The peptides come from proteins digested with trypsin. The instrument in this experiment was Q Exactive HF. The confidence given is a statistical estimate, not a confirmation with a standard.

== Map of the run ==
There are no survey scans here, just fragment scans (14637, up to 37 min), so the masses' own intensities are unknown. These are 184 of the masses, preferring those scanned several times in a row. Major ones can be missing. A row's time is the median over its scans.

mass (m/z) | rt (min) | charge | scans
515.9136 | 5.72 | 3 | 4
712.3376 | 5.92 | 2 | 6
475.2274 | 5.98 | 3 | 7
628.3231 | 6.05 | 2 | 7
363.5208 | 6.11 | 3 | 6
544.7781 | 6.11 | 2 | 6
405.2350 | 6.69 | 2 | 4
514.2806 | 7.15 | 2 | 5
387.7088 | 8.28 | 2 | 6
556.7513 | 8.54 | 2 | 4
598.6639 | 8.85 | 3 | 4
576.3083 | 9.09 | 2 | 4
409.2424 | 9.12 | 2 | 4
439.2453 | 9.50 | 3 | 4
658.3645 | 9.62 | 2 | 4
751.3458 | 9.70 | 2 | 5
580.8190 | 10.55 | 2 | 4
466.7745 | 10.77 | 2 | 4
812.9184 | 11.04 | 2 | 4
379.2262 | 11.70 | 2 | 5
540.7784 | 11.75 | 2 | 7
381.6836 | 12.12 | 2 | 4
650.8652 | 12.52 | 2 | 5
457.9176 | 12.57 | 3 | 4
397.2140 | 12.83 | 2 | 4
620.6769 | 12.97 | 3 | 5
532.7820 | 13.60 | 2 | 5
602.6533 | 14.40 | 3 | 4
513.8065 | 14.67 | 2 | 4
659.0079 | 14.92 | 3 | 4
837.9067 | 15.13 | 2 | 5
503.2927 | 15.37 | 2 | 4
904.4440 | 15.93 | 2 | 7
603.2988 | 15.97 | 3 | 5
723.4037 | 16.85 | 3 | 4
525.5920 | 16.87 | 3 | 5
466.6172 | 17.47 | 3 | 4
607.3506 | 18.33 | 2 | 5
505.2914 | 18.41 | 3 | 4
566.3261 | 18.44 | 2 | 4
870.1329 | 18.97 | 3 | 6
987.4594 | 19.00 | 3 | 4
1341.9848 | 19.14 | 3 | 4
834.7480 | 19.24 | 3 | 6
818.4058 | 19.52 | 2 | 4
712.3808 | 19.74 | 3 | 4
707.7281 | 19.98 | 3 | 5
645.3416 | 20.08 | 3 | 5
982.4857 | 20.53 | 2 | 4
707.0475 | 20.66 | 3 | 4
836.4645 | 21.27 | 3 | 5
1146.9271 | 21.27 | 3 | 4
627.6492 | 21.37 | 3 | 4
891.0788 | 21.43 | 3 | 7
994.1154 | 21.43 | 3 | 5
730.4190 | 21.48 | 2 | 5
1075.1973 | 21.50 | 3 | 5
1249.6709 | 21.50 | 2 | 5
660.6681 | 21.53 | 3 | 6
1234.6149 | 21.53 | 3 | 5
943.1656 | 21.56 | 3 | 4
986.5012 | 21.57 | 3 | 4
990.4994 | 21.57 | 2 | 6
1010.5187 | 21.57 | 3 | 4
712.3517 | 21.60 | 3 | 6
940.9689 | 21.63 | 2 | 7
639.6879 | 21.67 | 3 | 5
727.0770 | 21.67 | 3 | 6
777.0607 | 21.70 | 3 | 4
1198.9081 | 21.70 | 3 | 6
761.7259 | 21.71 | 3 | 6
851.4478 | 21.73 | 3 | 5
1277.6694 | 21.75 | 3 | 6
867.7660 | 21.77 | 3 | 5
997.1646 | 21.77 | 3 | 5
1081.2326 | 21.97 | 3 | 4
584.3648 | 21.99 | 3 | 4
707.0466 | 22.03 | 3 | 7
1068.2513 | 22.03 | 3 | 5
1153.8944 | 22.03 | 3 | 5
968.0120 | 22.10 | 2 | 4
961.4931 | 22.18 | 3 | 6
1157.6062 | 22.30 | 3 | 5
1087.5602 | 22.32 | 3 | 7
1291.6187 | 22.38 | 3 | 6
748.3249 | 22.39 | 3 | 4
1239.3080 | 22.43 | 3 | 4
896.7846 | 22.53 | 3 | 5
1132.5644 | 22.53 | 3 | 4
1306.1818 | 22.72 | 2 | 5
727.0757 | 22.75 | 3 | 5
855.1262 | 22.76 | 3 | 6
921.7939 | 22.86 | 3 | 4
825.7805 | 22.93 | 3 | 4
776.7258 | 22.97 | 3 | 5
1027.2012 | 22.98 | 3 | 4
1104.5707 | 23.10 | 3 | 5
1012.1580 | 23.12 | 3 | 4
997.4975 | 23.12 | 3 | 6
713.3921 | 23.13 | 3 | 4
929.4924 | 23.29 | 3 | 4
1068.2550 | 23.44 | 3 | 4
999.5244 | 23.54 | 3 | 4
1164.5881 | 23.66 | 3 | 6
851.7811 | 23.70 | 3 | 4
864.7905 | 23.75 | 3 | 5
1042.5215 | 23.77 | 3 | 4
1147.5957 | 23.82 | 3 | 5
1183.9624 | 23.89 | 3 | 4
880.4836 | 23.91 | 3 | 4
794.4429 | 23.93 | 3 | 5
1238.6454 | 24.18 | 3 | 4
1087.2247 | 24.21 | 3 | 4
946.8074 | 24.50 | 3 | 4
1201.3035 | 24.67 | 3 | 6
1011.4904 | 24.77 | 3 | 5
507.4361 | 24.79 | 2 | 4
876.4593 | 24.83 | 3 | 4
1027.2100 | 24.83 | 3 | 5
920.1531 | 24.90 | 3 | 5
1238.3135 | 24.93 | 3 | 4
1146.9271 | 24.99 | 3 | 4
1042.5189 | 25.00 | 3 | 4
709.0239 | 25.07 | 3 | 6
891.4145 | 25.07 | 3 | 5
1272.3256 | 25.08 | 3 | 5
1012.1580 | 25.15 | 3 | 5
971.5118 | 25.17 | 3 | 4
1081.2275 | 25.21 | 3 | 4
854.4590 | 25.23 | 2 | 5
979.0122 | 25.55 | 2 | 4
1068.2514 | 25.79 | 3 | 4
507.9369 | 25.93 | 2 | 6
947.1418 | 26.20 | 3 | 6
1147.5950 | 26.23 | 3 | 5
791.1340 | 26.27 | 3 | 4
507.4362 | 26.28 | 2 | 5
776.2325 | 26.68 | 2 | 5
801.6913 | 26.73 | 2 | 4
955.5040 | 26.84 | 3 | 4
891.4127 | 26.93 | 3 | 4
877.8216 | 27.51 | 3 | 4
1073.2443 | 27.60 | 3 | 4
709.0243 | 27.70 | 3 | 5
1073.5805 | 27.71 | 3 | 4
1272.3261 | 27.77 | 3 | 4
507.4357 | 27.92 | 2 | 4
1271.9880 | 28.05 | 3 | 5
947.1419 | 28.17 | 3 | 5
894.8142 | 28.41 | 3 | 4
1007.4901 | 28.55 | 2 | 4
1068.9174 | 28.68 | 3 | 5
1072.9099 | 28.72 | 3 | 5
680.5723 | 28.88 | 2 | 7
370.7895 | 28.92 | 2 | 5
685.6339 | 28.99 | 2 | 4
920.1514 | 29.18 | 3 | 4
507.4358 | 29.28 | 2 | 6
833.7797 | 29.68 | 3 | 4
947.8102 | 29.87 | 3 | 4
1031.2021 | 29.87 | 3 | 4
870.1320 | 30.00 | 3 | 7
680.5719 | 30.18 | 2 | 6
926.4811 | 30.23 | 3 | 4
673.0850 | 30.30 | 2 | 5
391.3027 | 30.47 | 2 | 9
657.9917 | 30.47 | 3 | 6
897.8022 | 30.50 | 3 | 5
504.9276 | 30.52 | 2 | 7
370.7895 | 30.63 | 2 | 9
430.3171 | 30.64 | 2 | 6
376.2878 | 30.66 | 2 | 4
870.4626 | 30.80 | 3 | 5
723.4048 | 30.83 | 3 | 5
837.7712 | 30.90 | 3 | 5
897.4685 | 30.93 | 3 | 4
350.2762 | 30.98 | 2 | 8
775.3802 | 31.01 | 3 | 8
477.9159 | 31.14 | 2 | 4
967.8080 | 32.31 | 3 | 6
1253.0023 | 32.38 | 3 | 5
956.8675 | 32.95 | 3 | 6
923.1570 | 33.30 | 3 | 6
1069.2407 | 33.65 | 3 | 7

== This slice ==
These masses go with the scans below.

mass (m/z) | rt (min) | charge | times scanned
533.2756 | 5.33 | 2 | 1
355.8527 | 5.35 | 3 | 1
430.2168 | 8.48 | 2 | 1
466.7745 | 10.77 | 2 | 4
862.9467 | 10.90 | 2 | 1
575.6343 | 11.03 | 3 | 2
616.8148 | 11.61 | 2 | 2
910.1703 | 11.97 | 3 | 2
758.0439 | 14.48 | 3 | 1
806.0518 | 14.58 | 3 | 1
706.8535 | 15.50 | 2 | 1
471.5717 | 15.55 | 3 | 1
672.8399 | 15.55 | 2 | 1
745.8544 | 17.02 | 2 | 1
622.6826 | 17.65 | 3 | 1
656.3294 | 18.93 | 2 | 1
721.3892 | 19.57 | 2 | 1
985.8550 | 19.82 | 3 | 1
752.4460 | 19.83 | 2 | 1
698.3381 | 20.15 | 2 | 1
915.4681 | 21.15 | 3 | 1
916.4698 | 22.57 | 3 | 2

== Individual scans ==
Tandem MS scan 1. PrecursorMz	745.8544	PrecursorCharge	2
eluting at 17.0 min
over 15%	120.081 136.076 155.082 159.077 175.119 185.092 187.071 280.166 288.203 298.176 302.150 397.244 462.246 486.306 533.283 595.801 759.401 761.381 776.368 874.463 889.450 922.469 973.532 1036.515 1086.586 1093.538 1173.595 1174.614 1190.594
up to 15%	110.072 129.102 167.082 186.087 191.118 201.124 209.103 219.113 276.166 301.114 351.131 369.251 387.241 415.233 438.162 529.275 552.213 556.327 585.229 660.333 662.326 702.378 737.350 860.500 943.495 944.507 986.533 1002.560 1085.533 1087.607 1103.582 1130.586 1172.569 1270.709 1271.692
Candidates, best first: {"DANPGFINEAWTR": 0.99}
Peak assignments:
120.081,imm F
155.082,internal PG
159.077,a2
175.119,y1
186.087,internal AN
187.071,b2
276.166,y2
301.114,b3
302.150,internal PGF
415.233,internal PGFI
438.162,b5-NH3
462.246,y3
529.275,internal PGFIN
533.283,y4
585.229,b6-NH3
595.801,y10²⁺
662.326,y5
776.368,y6
889.450,y7
1036.515,y8
1093.538,y9
1190.594,y10
Another precursor seems to contribute: FAPSLVITEQDIR [z=2] - b2 219.113, y2 288.203, y5 660.333, y6 761.381, y7 874.463, y8 973.532, b10 1086.586

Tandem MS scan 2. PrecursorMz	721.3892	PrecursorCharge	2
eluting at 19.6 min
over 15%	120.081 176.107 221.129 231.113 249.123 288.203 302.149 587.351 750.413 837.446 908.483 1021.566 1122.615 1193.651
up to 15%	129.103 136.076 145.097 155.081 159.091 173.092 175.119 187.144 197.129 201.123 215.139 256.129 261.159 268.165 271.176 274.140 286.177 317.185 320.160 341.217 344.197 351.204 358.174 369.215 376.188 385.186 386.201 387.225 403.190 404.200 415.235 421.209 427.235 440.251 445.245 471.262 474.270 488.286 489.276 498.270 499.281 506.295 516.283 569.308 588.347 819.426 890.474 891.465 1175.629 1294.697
Candidates, best first: {"FTATLASYLADIR": 0.99}
Peak assignments:
120.081,imm F
136.076,imm Y
145.097,internal TA-CO
155.081,internal TA-H2O
173.092,internal TA
175.119,y1
187.144,internal TL-CO
197.129,internal TL-H2O
215.139,internal TL
221.129,a2
231.113,b2-H2O
249.123,b2
256.129,internal TAT-H2O
268.165,internal ATL-H2O
271.176,y2-NH3
274.140,internal TAT
286.177,internal ATL
288.203,y2
302.149,b3-H2O
320.160,b3
386.201,y3-NH3
387.225,internal TATL
421.209,b4
474.270,y4
516.283,b5-H2O
587.351,y5
750.413,y6
837.446,y7
890.474,y8-H2O
891.465,y8-NH3
908.483,y8
1021.566,y9
1122.615,y10
1193.651,y11
1294.697,y12

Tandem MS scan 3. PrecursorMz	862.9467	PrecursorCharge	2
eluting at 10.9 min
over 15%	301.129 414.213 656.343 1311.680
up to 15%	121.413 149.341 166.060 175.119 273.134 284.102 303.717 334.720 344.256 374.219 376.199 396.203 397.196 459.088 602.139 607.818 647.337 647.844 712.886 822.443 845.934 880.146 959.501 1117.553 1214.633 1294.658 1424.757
Candidates, best first: {"YHLPPSAHTTFVAQR": 0.99}
Peak assignments:
175.119,y1
273.134,a2
301.129,b2
374.219,y3
396.203,b3-H2O
414.213,b3
607.818,y11²⁺
647.337,y12-H2O²⁺
647.844,y12-H2O²⁺ isotope
656.343,y12²⁺
712.886,y13²⁺
822.443,y7
959.501,y8
1214.633,y11
1294.658,y12-NH3
1311.680,y12
1424.757,y13

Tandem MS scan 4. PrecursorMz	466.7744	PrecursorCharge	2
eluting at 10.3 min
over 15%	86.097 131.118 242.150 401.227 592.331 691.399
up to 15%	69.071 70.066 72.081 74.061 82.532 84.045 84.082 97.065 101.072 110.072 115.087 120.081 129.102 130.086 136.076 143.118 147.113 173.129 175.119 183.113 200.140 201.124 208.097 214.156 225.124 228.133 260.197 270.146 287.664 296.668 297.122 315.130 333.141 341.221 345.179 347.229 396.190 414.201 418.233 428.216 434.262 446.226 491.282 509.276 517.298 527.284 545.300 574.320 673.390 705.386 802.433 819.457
Candidates, best first: {"IQVTGSSIK": 0.99}
Peak assignments:
72.081,imm V
74.061,imm T
84.045,imm Q-NH3
84.082,imm K-NH3
86.097,imm L/I
101.072,imm Q
129.102,y1-H2O
130.086,y1-NH3
147.113,y1
173.129,internal VT-CO
183.113,internal VT-H2O
200.140,internal QV-CO
201.124,internal VT
214.156,a2
225.124,b2-NH3
228.133,internal QV
242.150,b2
260.197,y2
287.664,y6-H2O²⁺
296.668,y6²⁺
333.141,internal TGSS
341.221,b3
345.179,internal VTGS
347.229,y3
401.227,y8-H2O²⁺
434.262,y4
491.282,y5
574.320,y6-H2O
592.331,y6
673.390,y7-H2O
691.399,y7
802.433,y8-NH3
819.457,y8

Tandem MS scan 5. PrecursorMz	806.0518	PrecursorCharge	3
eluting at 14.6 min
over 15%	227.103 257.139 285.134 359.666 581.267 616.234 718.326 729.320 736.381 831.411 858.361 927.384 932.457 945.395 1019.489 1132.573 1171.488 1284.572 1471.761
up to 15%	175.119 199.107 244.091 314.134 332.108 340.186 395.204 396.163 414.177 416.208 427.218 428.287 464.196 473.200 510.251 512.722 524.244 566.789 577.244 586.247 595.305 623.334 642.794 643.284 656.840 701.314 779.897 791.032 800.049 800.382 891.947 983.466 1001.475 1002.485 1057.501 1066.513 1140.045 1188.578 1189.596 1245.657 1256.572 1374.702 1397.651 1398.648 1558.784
Candidates, best first: {"HFESDIESPELISTIHGEGYR": 0.99}
Peak assignments:
175.119,y1
199.107,internal PE-CO
227.103,internal PE
244.091,internal GEG
257.139,a2
285.134,b2
314.134,internal ESP
332.108,internal ESD
340.186,internal PEL
359.666,y6²⁺
395.204,y3
396.163,b3-H2O
414.177,b3
416.208,y7²⁺
427.218,internal IESP
464.196,b8-H2O²⁺
473.200,b8²⁺
510.251,y9²⁺
512.722,b9-H2O²⁺
524.244,y4
566.789,y10²⁺
577.244,b10-H2O²⁺
581.267,y5
586.247,b10²⁺
616.234,b5
623.334,y11²⁺
642.794,b11²⁺
718.326,y6
729.320,b6
736.381,y13²⁺
779.897,y14²⁺
800.049,precursor-H2O³⁺
800.382,precursor-NH3³⁺
831.411,y7
858.361,b7
891.947,y16-H2O²⁺
927.384,b8-H2O
932.457,y8
945.395,b8
1001.475,y9-H2O
1019.489,y9
1057.501,y19-H2O²⁺
1066.513,y19²⁺
1132.573,y10
1140.045,y20²⁺
1171.488,b10
1245.657,y11
1256.572,a11
1284.572,b11
1374.702,y12
1397.651,b12
1398.648,b12 isotope
1471.761,y13
1558.784,y14

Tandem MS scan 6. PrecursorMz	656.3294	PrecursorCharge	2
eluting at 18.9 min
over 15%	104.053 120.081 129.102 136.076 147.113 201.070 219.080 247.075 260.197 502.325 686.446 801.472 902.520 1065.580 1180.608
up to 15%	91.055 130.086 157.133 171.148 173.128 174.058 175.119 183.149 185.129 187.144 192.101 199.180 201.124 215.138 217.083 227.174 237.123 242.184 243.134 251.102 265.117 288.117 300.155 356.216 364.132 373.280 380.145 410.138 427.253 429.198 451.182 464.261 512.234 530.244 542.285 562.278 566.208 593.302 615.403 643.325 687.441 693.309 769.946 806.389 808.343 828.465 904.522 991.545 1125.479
Candidates, best first: {"MDYTDAIEILK": 0.99}
Peak assignments:
104.053,imm M
129.102,y1-H2O
130.086,y1-NH3
136.076,imm Y
147.113,y1
157.133,internal AI-CO
185.129,internal AI
199.180,internal IL-CO
215.138,internal IE-CO
217.083,internal TD
219.080,a2
227.174,internal IL
237.123,internal YT-CO
242.184,y2-H2O
243.134,internal IE
247.075,b2
260.197,y2
265.117,internal YT
288.117,internal TDA
300.155,internal DAI
356.216,internal IEI
373.280,y3
380.145,internal DYT
410.138,b3
427.253,internal AIEI
429.198,internal DAIE
451.182,internal YTDA
502.325,y4
615.403,y5
686.446,y6
801.472,y7
902.520,y8
1065.580,y9
1180.608,y10

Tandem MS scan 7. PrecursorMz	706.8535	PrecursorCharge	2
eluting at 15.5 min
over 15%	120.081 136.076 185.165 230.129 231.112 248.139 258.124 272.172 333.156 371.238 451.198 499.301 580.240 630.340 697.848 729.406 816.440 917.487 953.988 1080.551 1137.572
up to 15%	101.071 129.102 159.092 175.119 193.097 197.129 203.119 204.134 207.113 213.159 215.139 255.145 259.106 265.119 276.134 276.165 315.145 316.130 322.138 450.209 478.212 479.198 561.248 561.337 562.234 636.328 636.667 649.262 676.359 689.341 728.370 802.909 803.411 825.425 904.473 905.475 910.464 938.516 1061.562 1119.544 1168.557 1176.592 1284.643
Candidates, best first: {"QFGYTSVMQVPR": 0.99}
Peak assignments:
101.071,a1
120.081,imm F
136.076,imm Y
175.119,y1
197.129,internal VP
248.139,a2
255.145,y2-NH3
258.124,b2-H2O
259.106,b2-NH3
265.119,internal YT
272.172,y2
276.134,b2
315.145,b3-H2O
316.130,b3-NH3
322.138,internal GYT
333.156,b3
371.238,y3
478.212,b4-H2O
499.301,y4
580.240,b5-NH3
630.340,y5
697.848,precursor-H2O²⁺
729.406,y6
816.440,y7
917.487,y8
1080.551,y9
1137.572,y10
1284.643,y11

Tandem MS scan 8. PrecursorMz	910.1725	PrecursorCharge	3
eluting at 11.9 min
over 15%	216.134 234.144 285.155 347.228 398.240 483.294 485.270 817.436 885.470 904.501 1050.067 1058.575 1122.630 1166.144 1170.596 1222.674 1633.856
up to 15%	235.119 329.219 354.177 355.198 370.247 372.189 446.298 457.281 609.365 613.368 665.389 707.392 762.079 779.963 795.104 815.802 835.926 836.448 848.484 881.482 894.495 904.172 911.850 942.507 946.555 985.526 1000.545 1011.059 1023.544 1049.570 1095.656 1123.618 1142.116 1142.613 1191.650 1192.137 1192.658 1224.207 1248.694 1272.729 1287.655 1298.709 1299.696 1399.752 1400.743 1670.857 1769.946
Candidates, best first: not identified

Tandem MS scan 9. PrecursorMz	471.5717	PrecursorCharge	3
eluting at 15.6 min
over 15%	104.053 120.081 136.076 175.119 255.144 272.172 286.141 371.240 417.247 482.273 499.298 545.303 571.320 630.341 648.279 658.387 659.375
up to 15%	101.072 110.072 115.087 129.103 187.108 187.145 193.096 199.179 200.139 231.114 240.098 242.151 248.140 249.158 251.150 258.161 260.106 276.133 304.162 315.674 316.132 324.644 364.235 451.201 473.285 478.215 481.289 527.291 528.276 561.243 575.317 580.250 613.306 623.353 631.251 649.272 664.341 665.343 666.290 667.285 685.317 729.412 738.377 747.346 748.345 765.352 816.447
Same neutral mass as scan 7, at another charge and at about the same time. The peaks in common include scan 7's b2, y1, y2, y3, y4, y5, y6 and y7.
Candidates, best first: {"QFGYTSVMQVPR": 0.99}
Peak assignments:
101.072,a1
104.053,imm M
120.081,imm F
136.076,imm Y
175.119,y1
187.108,internal SV
248.140,a2
255.144,y2-NH3
260.106,internal MQ
272.172,y2
276.133,b2
315.674,y5²⁺
316.132,b3-NH3
371.240,y3
478.215,b4-H2O
481.289,y4-H2O
482.273,y4-NH3
499.298,y4
580.250,b5-NH3
613.306,y5-NH3
630.341,y5
666.290,b6-H2O
729.412,y6
765.352,b7-H2O
816.447,y7
Another precursor seems to contribute: DGILQLER [z=2] - b3 286.141, y2 304.162, y3 417.247, y4 545.303, y5 658.387

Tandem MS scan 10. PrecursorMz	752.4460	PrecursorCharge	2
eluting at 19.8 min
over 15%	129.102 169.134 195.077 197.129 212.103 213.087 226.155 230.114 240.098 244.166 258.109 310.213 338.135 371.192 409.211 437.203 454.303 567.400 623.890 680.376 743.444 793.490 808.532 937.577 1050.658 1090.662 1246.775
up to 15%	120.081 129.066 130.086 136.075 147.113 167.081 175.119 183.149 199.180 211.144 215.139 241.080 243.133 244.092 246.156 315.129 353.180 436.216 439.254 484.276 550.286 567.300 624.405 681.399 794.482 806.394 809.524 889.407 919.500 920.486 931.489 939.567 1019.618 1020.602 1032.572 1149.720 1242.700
Candidates, best first: {"QEPVIEQLLPLPK": 0.99}
Peak assignments:
129.102,y1-H2O
130.086,y1-NH3
147.113,y1
169.134,internal PV-CO
183.149,internal LP-CO
197.129,internal PV
211.144,internal LP
215.139,internal IE-CO
226.155,y2-H2O
230.114,a2
240.098,b2-H2O
241.080,b2-NH3
243.133,internal IE
244.166,y2
258.109,b2
310.213,internal PVI
338.135,b3-NH3
353.180,internal IEQ-H2O
371.192,internal IEQ
436.216,b4-H2O
437.203,b4-NH3
439.254,internal EPVI
454.303,y4
484.276,internal IEQL
550.286,b5-NH3
623.890,y11²⁺
743.444,precursor-H2O²⁺
808.532,y7
919.500,b8-H2O
937.577,y8
1032.572,b9-H2O
1050.658,y9
1149.720,y10
1242.700,b11-H2O
1246.775,y11

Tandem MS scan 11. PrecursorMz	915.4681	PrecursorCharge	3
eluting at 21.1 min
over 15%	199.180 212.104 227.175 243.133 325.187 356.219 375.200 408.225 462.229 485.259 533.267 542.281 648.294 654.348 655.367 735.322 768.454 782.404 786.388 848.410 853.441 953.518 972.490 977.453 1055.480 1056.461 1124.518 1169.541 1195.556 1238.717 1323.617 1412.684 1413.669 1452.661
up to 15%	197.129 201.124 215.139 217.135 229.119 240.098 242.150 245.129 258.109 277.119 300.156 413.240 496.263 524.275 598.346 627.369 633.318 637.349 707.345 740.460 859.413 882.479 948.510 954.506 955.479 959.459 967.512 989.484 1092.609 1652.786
Candidates, best first: {"ILEIEGLPNLTVEQAFELSDASAER": 0.99}
Peak assignments:
197.129,internal LT-H2O
199.180,a2
201.124,internal TV
212.104,internal PN
215.139,internal LT
227.175,b2
229.119,internal VE
240.098,internal EQ-H2O
243.133,internal LE
258.109,internal EQ
277.119,internal FE
300.156,internal IEG
325.187,internal LPN
356.219,b3
375.200,y3
413.240,internal IEGL
462.229,y4
485.259,internal LEIE
533.267,y5
598.346,b5
627.369,a6
637.349,b6-H2O
648.294,y6
654.348,internal PNLTVE
655.367,b6
735.322,y7
740.460,a7
768.454,b7
848.410,y8
977.453,y9
1124.518,y10
1195.556,y11
1323.617,y12
1452.661,y13
1652.786,y15

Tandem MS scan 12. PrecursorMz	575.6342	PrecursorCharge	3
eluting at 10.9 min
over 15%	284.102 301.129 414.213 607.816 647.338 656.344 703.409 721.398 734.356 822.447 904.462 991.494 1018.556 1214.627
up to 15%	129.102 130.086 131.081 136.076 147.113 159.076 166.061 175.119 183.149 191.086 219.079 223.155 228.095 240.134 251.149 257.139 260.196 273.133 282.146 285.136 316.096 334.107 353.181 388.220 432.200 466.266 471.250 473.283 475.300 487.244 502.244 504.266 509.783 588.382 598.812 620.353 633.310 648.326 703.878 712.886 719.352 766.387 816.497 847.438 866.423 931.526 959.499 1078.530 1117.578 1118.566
The same neutral mass as scan 3, in a different charge state and at about the same time. Recurring here: scan 3's b3, y1, y7, y8, y11, y11²⁺, y12²⁺ and y13²⁺.
Candidates, best first: {"YHLPPSAHTTFVAQR": 0.99}
Peak assignments:
131.081,internal SA-CO
136.076,imm Y
159.076,internal SA
175.119,y1
223.155,internal HL-CO
251.149,internal HL
273.133,a2
282.146,internal PPS
301.129,b2
353.181,internal PPSA
414.213,b3
471.250,y8-H2O²⁺
473.283,y4
598.812,y11-H2O²⁺
607.816,y11²⁺
620.353,y5
647.338,y12-H2O²⁺
656.344,y12²⁺
703.878,y13-H2O²⁺
712.886,y13²⁺
721.398,y6
766.387,b7
822.447,y7
959.499,y8
1117.578,y10
1214.627,y11

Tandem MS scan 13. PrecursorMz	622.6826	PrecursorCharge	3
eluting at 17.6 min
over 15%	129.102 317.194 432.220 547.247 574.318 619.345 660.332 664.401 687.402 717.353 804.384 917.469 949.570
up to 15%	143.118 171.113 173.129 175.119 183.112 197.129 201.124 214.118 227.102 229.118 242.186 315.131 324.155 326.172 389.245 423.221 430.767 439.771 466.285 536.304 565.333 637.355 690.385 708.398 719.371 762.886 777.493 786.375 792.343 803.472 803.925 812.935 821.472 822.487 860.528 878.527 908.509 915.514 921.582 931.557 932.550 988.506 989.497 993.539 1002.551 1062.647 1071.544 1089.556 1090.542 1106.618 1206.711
Candidates, best first: {"KIPPEVLTALSGIDDAAR": 0.99}
Peak assignments:
143.118,internal GI-CO
171.113,internal GI
173.129,internal LS-CO
175.119,y1
183.112,internal LS-H2O
201.124,internal LS
227.102,internal PE
229.118,internal EV
242.186,b2
317.194,y3
324.155,internal PPE
326.172,internal PEV
389.245,b7²⁺
423.221,internal PPEV
430.767,b8-H2O²⁺
432.220,y4
439.771,b8²⁺
466.285,b9-H2O²⁺
536.304,internal PPEVL
547.247,y5
565.333,b5
637.355,internal PPEVLT
660.332,y6
664.401,b6
717.353,y7
777.493,b7
786.375,y8-H2O
803.925,y16-H2O²⁺
804.384,y8
812.935,y16²⁺
860.528,b8-H2O
878.527,b8
917.469,y9
921.582,a9
931.557,b9-H2O
932.550,b9-NH3
949.570,b9
988.506,y10
1062.647,b10
1071.544,y11-H2O
1089.556,y11
1206.711,b12

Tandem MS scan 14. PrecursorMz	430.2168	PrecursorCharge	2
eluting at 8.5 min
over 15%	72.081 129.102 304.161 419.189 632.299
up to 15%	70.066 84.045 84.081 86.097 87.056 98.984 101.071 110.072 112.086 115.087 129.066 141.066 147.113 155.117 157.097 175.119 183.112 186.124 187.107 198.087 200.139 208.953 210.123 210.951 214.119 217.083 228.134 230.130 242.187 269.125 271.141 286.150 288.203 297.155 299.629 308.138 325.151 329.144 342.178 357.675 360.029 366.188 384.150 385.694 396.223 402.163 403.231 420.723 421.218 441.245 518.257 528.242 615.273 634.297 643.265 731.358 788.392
Candidates, best first: {"AGVNVDER": 0.99}
Peak assignments:
72.081,imm V
84.045,imm E-H2O
87.056,imm N
101.071,a2
112.086,imm R-NH3
129.066,b2
129.102,internal GV-CO
157.097,internal GV
175.119,y1
186.124,internal VN-CO
200.139,a3
210.123,b3-H2O
214.119,internal VN
228.134,b3
271.141,internal GVN
286.150,y2-H2O
304.161,y2
308.138,y5-NH3²⁺
325.151,b4-NH3
329.144,internal NVD
342.178,b4
357.675,y6-NH3²⁺
366.188,y6²⁺
385.694,y7-H2O²⁺
402.163,y3-NH3
419.189,y3
441.245,b5
518.257,y4
615.273,y5-NH3
632.299,y5
788.392,y7

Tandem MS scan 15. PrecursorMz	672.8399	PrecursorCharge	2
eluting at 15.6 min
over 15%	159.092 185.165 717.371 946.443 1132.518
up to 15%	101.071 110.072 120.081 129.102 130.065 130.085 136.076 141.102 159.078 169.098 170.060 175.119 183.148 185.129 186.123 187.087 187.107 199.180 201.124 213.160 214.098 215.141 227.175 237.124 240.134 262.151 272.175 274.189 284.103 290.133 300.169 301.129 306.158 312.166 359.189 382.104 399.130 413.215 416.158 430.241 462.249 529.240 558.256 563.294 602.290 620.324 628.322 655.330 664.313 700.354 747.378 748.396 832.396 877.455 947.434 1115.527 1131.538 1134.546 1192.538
Candidates, best first: {"VLWNDPGTGVMR": 0.99}
Peak assignments:
159.078,internal GT
159.092,imm W
175.119,y1
185.165,a2
213.160,b2
272.175,internal LW-CO
300.169,internal LW
301.129,internal WN
306.158,y2
359.189,y7²⁺
416.158,internal WND
462.249,y4
529.240,internal LWND
558.256,y10-NH3²⁺
563.294,y5
620.324,y6
717.371,y7
832.396,y8
946.443,y9
1132.518,y10

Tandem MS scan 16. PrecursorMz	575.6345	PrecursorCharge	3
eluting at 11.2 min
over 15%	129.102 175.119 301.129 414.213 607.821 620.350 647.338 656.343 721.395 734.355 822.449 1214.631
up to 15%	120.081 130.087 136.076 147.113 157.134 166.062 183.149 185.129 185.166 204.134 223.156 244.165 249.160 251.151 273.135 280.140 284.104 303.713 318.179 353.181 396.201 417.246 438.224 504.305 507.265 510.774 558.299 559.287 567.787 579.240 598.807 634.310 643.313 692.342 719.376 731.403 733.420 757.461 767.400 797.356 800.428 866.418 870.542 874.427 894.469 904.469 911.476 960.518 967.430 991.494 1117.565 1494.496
Same precursor as scan 12 and at about the same time. Recurring here: scan 12's y1, y5, y6, y7, y10, y11, y11²⁺ and y12²⁺.
Candidates, best first: {"YHLPPSAHTTFVAQR": 0.99}
Peak assignments:
120.081,imm F
136.076,imm Y
175.119,y1
223.156,internal HL-CO
251.151,internal HL
273.135,a2
301.129,b2
318.179,internal FVA
353.181,internal PPSA
396.201,b3-H2O
414.213,b3
507.265,y9-NH3²⁺
559.287,y10²⁺
598.807,y11-H2O²⁺
607.821,y11²⁺
620.350,y5
647.338,y12-H2O²⁺
656.343,y12²⁺
721.395,y6
822.449,y7
1117.565,y10
1214.631,y11

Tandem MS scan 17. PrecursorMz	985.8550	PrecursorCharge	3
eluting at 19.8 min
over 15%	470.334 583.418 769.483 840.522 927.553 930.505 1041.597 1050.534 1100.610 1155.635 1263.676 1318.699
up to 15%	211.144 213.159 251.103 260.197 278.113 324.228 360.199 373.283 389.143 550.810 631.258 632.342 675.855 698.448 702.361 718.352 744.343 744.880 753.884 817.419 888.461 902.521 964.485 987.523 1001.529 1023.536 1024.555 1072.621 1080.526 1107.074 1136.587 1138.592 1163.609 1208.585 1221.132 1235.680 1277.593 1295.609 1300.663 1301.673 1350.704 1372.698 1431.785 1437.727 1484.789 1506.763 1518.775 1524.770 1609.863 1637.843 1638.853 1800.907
Candidates, best first: {"VIGEDRFIGLYSSSLYNNSAADIPLLK": 0.99}
Peak assignments:
211.144,internal IP
213.159,b2
251.103,internal YS
260.197,y2
278.113,internal YN
324.228,internal IPL
373.283,y3
470.334,y4
550.810,b10²⁺
583.418,y5
632.342,b11²⁺
675.855,b12²⁺
698.448,y6
753.884,b14-H2O²⁺
769.483,y7
817.419,b7
840.522,y8
927.553,y9
930.505,b8
987.523,b9
1024.555,y10-NH3
1041.597,y10
1072.621,a10
1100.610,b10
1155.635,y11
1235.680,a11
1263.676,b11
1301.673,y12-NH3
1318.699,y12
1350.704,b12
1431.785,y13
1437.727,b13
1506.763,b14-H2O
1524.770,b14
1609.863,a15
1637.843,b15
1638.853,b15 isotope
1800.907,b16

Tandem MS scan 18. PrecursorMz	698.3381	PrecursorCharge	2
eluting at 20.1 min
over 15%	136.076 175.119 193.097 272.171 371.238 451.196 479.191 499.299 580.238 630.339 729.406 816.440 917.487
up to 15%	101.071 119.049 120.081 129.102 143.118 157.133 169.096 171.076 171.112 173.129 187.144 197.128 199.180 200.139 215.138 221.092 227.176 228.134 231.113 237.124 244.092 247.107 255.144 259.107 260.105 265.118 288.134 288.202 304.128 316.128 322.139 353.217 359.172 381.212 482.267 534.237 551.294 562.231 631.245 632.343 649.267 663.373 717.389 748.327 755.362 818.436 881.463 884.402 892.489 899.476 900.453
Compared with scan 7, this peptide measures about 17.03 Da lighter. The peaks in common include scan 7's y1, y2, y3, y4, y5, y6, y7 and y8. Shifted by that mass: that scan's b2 to 259.107, b3 to 316.128.
Candidates, best first: {"(pyro)-QFGYTSVMQVPR": 0.99}
Peak assignments:
101.071,imm Q
120.081,imm F
136.076,imm Y
175.119,y1
193.097,internal GY-CO
197.128,internal VP
200.139,internal QV-CO
221.092,internal GY
228.134,internal QV
231.113,a2
237.124,internal YT-CO
247.107,internal YT-H2O
255.144,y2-NH3
259.107,b2
260.105,internal MQ
265.118,internal YT
272.171,y2
288.134,a3
304.128,internal GYT-H2O
316.128,b3
322.139,internal GYT
359.172,internal VMQ
371.238,y3
451.196,a4
479.191,b4
482.267,y4-NH3
499.299,y4
562.231,b5-H2O
580.238,b5
630.339,y5
649.267,b6-H2O
729.406,y6
748.327,b7-H2O
816.440,y7
899.476,y8-H2O
900.453,y8-NH3
917.487,y8

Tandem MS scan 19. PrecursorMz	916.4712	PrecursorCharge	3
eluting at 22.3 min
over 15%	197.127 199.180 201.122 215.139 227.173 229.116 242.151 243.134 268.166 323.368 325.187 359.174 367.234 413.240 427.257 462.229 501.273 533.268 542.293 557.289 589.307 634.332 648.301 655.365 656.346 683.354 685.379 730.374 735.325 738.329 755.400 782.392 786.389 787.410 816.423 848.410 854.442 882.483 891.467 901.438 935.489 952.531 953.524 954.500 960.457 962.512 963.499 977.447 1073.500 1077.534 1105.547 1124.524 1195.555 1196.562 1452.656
Candidates, best first: {"ILEIEGLPNLTVEQAFELSDASAER isolated at M+3": 0.55, "ILEIEGLPN(deam)LTVEQAFELSDASAER isolated at M+2": 0.35}
The extra dalton could be deamidation or an isotope peak.
Peak assignments, taking the likeliest candidate:
199.180,a2
227.173,b2
268.166,internal GLP
325.187,internal LPN
413.240,internal IEGL
462.229,y4
533.268,y5
648.301,y6
655.365,b6
735.325,y7
848.410,y8
962.512,b9-NH3
977.447,y9
1124.524,y10
1195.555,y11
1196.562,y11 isotope
1452.656,y13

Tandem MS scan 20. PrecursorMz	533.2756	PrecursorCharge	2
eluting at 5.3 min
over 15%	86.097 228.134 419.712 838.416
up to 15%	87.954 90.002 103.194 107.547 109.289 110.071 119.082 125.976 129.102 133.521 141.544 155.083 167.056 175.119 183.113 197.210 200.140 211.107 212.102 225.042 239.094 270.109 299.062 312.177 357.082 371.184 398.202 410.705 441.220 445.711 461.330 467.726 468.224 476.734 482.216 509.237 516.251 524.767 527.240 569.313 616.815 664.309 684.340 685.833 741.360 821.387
Candidates, best first: {"INPGDKEHR": 0.99}
Peak assignments:
86.097,imm L/I
110.071,imm H
155.083,internal PG
175.119,y1
200.140,a2
211.107,b2-NH3
212.102,internal NP
228.134,b2
270.109,internal PGD
312.177,y2
371.184,y6²⁺
398.202,internal PGDK
410.705,y7-H2O²⁺
419.712,y7²⁺
441.220,y3
467.726,y8-H2O²⁺
468.224,y8-NH3²⁺
476.734,y8²⁺
524.767,precursor-NH3²⁺
569.313,y4
664.309,internal PGDKEH
684.340,y5
741.360,y6
821.387,y7-NH3
838.416,y7

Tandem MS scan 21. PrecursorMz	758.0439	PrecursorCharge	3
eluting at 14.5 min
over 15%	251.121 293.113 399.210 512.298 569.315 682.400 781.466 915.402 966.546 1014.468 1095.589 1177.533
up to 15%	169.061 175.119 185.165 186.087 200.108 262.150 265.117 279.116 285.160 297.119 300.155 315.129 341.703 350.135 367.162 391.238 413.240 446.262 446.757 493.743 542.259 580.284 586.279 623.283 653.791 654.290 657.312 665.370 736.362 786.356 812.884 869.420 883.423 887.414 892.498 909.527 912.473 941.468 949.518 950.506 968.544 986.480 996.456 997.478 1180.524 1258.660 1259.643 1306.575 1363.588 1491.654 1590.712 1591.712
Candidates, best first: {"MFIGHAEEVYEGQVIGIHSR": 0.99}
Peak assignments:
175.119,y1
186.087,internal GQ
200.108,y3²⁺
251.121,a2
262.150,y2
265.117,internal YE-CO
279.116,b2
285.160,y5²⁺
293.113,internal YE
297.119,internal EGQ-H2O
315.129,internal EGQ
341.703,y6²⁺
350.135,internal YEG
391.238,y7²⁺
399.210,y3
446.262,y8-H2O²⁺
446.757,y8-NH3²⁺
512.298,y4
569.315,y5
586.279,b5
653.791,b11²⁺
654.290,b11²⁺ isotope
657.312,b6
665.370,y6-NH3
682.400,y6
781.466,y7
786.356,b7
892.498,y8-NH3
909.527,y8
915.402,b8
949.518,y9-NH3
966.546,y9
986.480,a9
996.456,b9-H2O
997.478,b18-NH3²⁺
1014.468,b9
1095.589,y10
1177.533,b10
1258.660,y11
1306.575,b11
1363.588,b12
1491.654,b13
1590.712,b14
1591.712,b14 isotope

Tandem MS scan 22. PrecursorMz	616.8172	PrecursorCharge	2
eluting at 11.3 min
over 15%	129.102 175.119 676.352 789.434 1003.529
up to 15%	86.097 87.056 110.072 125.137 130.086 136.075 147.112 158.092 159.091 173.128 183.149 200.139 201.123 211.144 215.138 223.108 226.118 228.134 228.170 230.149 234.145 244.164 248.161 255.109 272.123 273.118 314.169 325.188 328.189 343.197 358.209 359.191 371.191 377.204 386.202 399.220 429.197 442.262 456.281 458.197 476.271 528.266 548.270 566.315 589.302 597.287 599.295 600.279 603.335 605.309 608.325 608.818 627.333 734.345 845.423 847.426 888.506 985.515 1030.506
Candidates, best first: {"GTNIIHFESSK": 0.90}
Peak assignments:
86.097,imm L/I
87.056,imm N
110.072,imm H
129.102,y1-H2O
130.086,y1-NH3
147.112,y1
234.145,y2
255.109,b3-H2O
273.118,b3
358.209,a4
386.202,b4
597.287,y5
734.345,y6
847.426,y7

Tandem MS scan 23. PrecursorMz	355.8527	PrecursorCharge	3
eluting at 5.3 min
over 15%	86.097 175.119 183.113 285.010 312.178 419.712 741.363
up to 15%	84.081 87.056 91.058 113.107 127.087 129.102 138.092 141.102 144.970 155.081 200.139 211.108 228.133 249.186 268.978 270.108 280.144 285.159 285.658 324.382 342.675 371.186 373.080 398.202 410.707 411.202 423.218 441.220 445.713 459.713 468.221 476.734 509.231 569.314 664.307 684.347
The same neutral mass as scan 20, at another charge and at about the same time. Shared peaks include that scan's y2, y3, y4, y5, y6, y6²⁺, y7²⁺ and y8²⁺.
Candidates, best first: {"INPGDKEHR": 0.99}
Peak assignments:
84.081,imm K-NH3
86.097,imm L/I
87.056,imm N
127.087,internal PG-CO
155.081,internal PG
175.119,y1
200.139,a2
211.108,b2-NH3
228.133,b2
270.108,internal PGD
280.144,y7³⁺
285.159,y4²⁺
312.178,y2
342.675,y5²⁺
371.186,y6²⁺
398.202,internal PGDK
410.707,y7-H2O²⁺
411.202,y7-NH3²⁺
419.712,y7²⁺
441.220,y3
468.221,y8-NH3²⁺
476.734,y8²⁺
569.314,y4
664.307,internal PGDKEH
684.347,y5
741.363,y6

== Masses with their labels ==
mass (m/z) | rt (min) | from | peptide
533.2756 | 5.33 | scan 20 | INPGDKEHR
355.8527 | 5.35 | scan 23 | INPGDKEHR
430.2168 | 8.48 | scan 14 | AGVNVDER
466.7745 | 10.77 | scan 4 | IQVTGSSIK
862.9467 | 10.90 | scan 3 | YHLPPSAHTTFVAQR
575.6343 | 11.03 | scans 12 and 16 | YHLPPSAHTTFVAQR
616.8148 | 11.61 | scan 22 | GTNIIHFESSK
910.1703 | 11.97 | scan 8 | unknown
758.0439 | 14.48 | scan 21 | MFIGHAEEVYEGQVIGIHSR
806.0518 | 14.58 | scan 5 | HFESDIESPELISTIHGEGYR
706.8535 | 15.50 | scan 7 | QFGYTSVMQVPR
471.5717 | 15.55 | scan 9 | QFGYTSVMQVPR
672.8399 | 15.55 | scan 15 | VLWNDPGTGVMR
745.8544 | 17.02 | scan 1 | DANPGFINEAWTR
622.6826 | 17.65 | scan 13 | KIPPEVLTALSGIDDAAR
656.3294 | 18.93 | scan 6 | MDYTDAIEILK
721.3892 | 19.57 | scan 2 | FTATLASYLADIR
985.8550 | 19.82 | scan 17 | VIGEDRFIGLYSSSLYNNSAADIPLLK
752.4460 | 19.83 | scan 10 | QEPVIEQLLPLPK
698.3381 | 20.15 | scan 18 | (pyro)-QFGYTSVMQVPR
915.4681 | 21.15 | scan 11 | ILEIEGLPNLTVEQAFELSDASAER
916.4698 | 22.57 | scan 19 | ILEIEGLPNLTVEQAFELSDASAER isolated at M+3 (uncertain)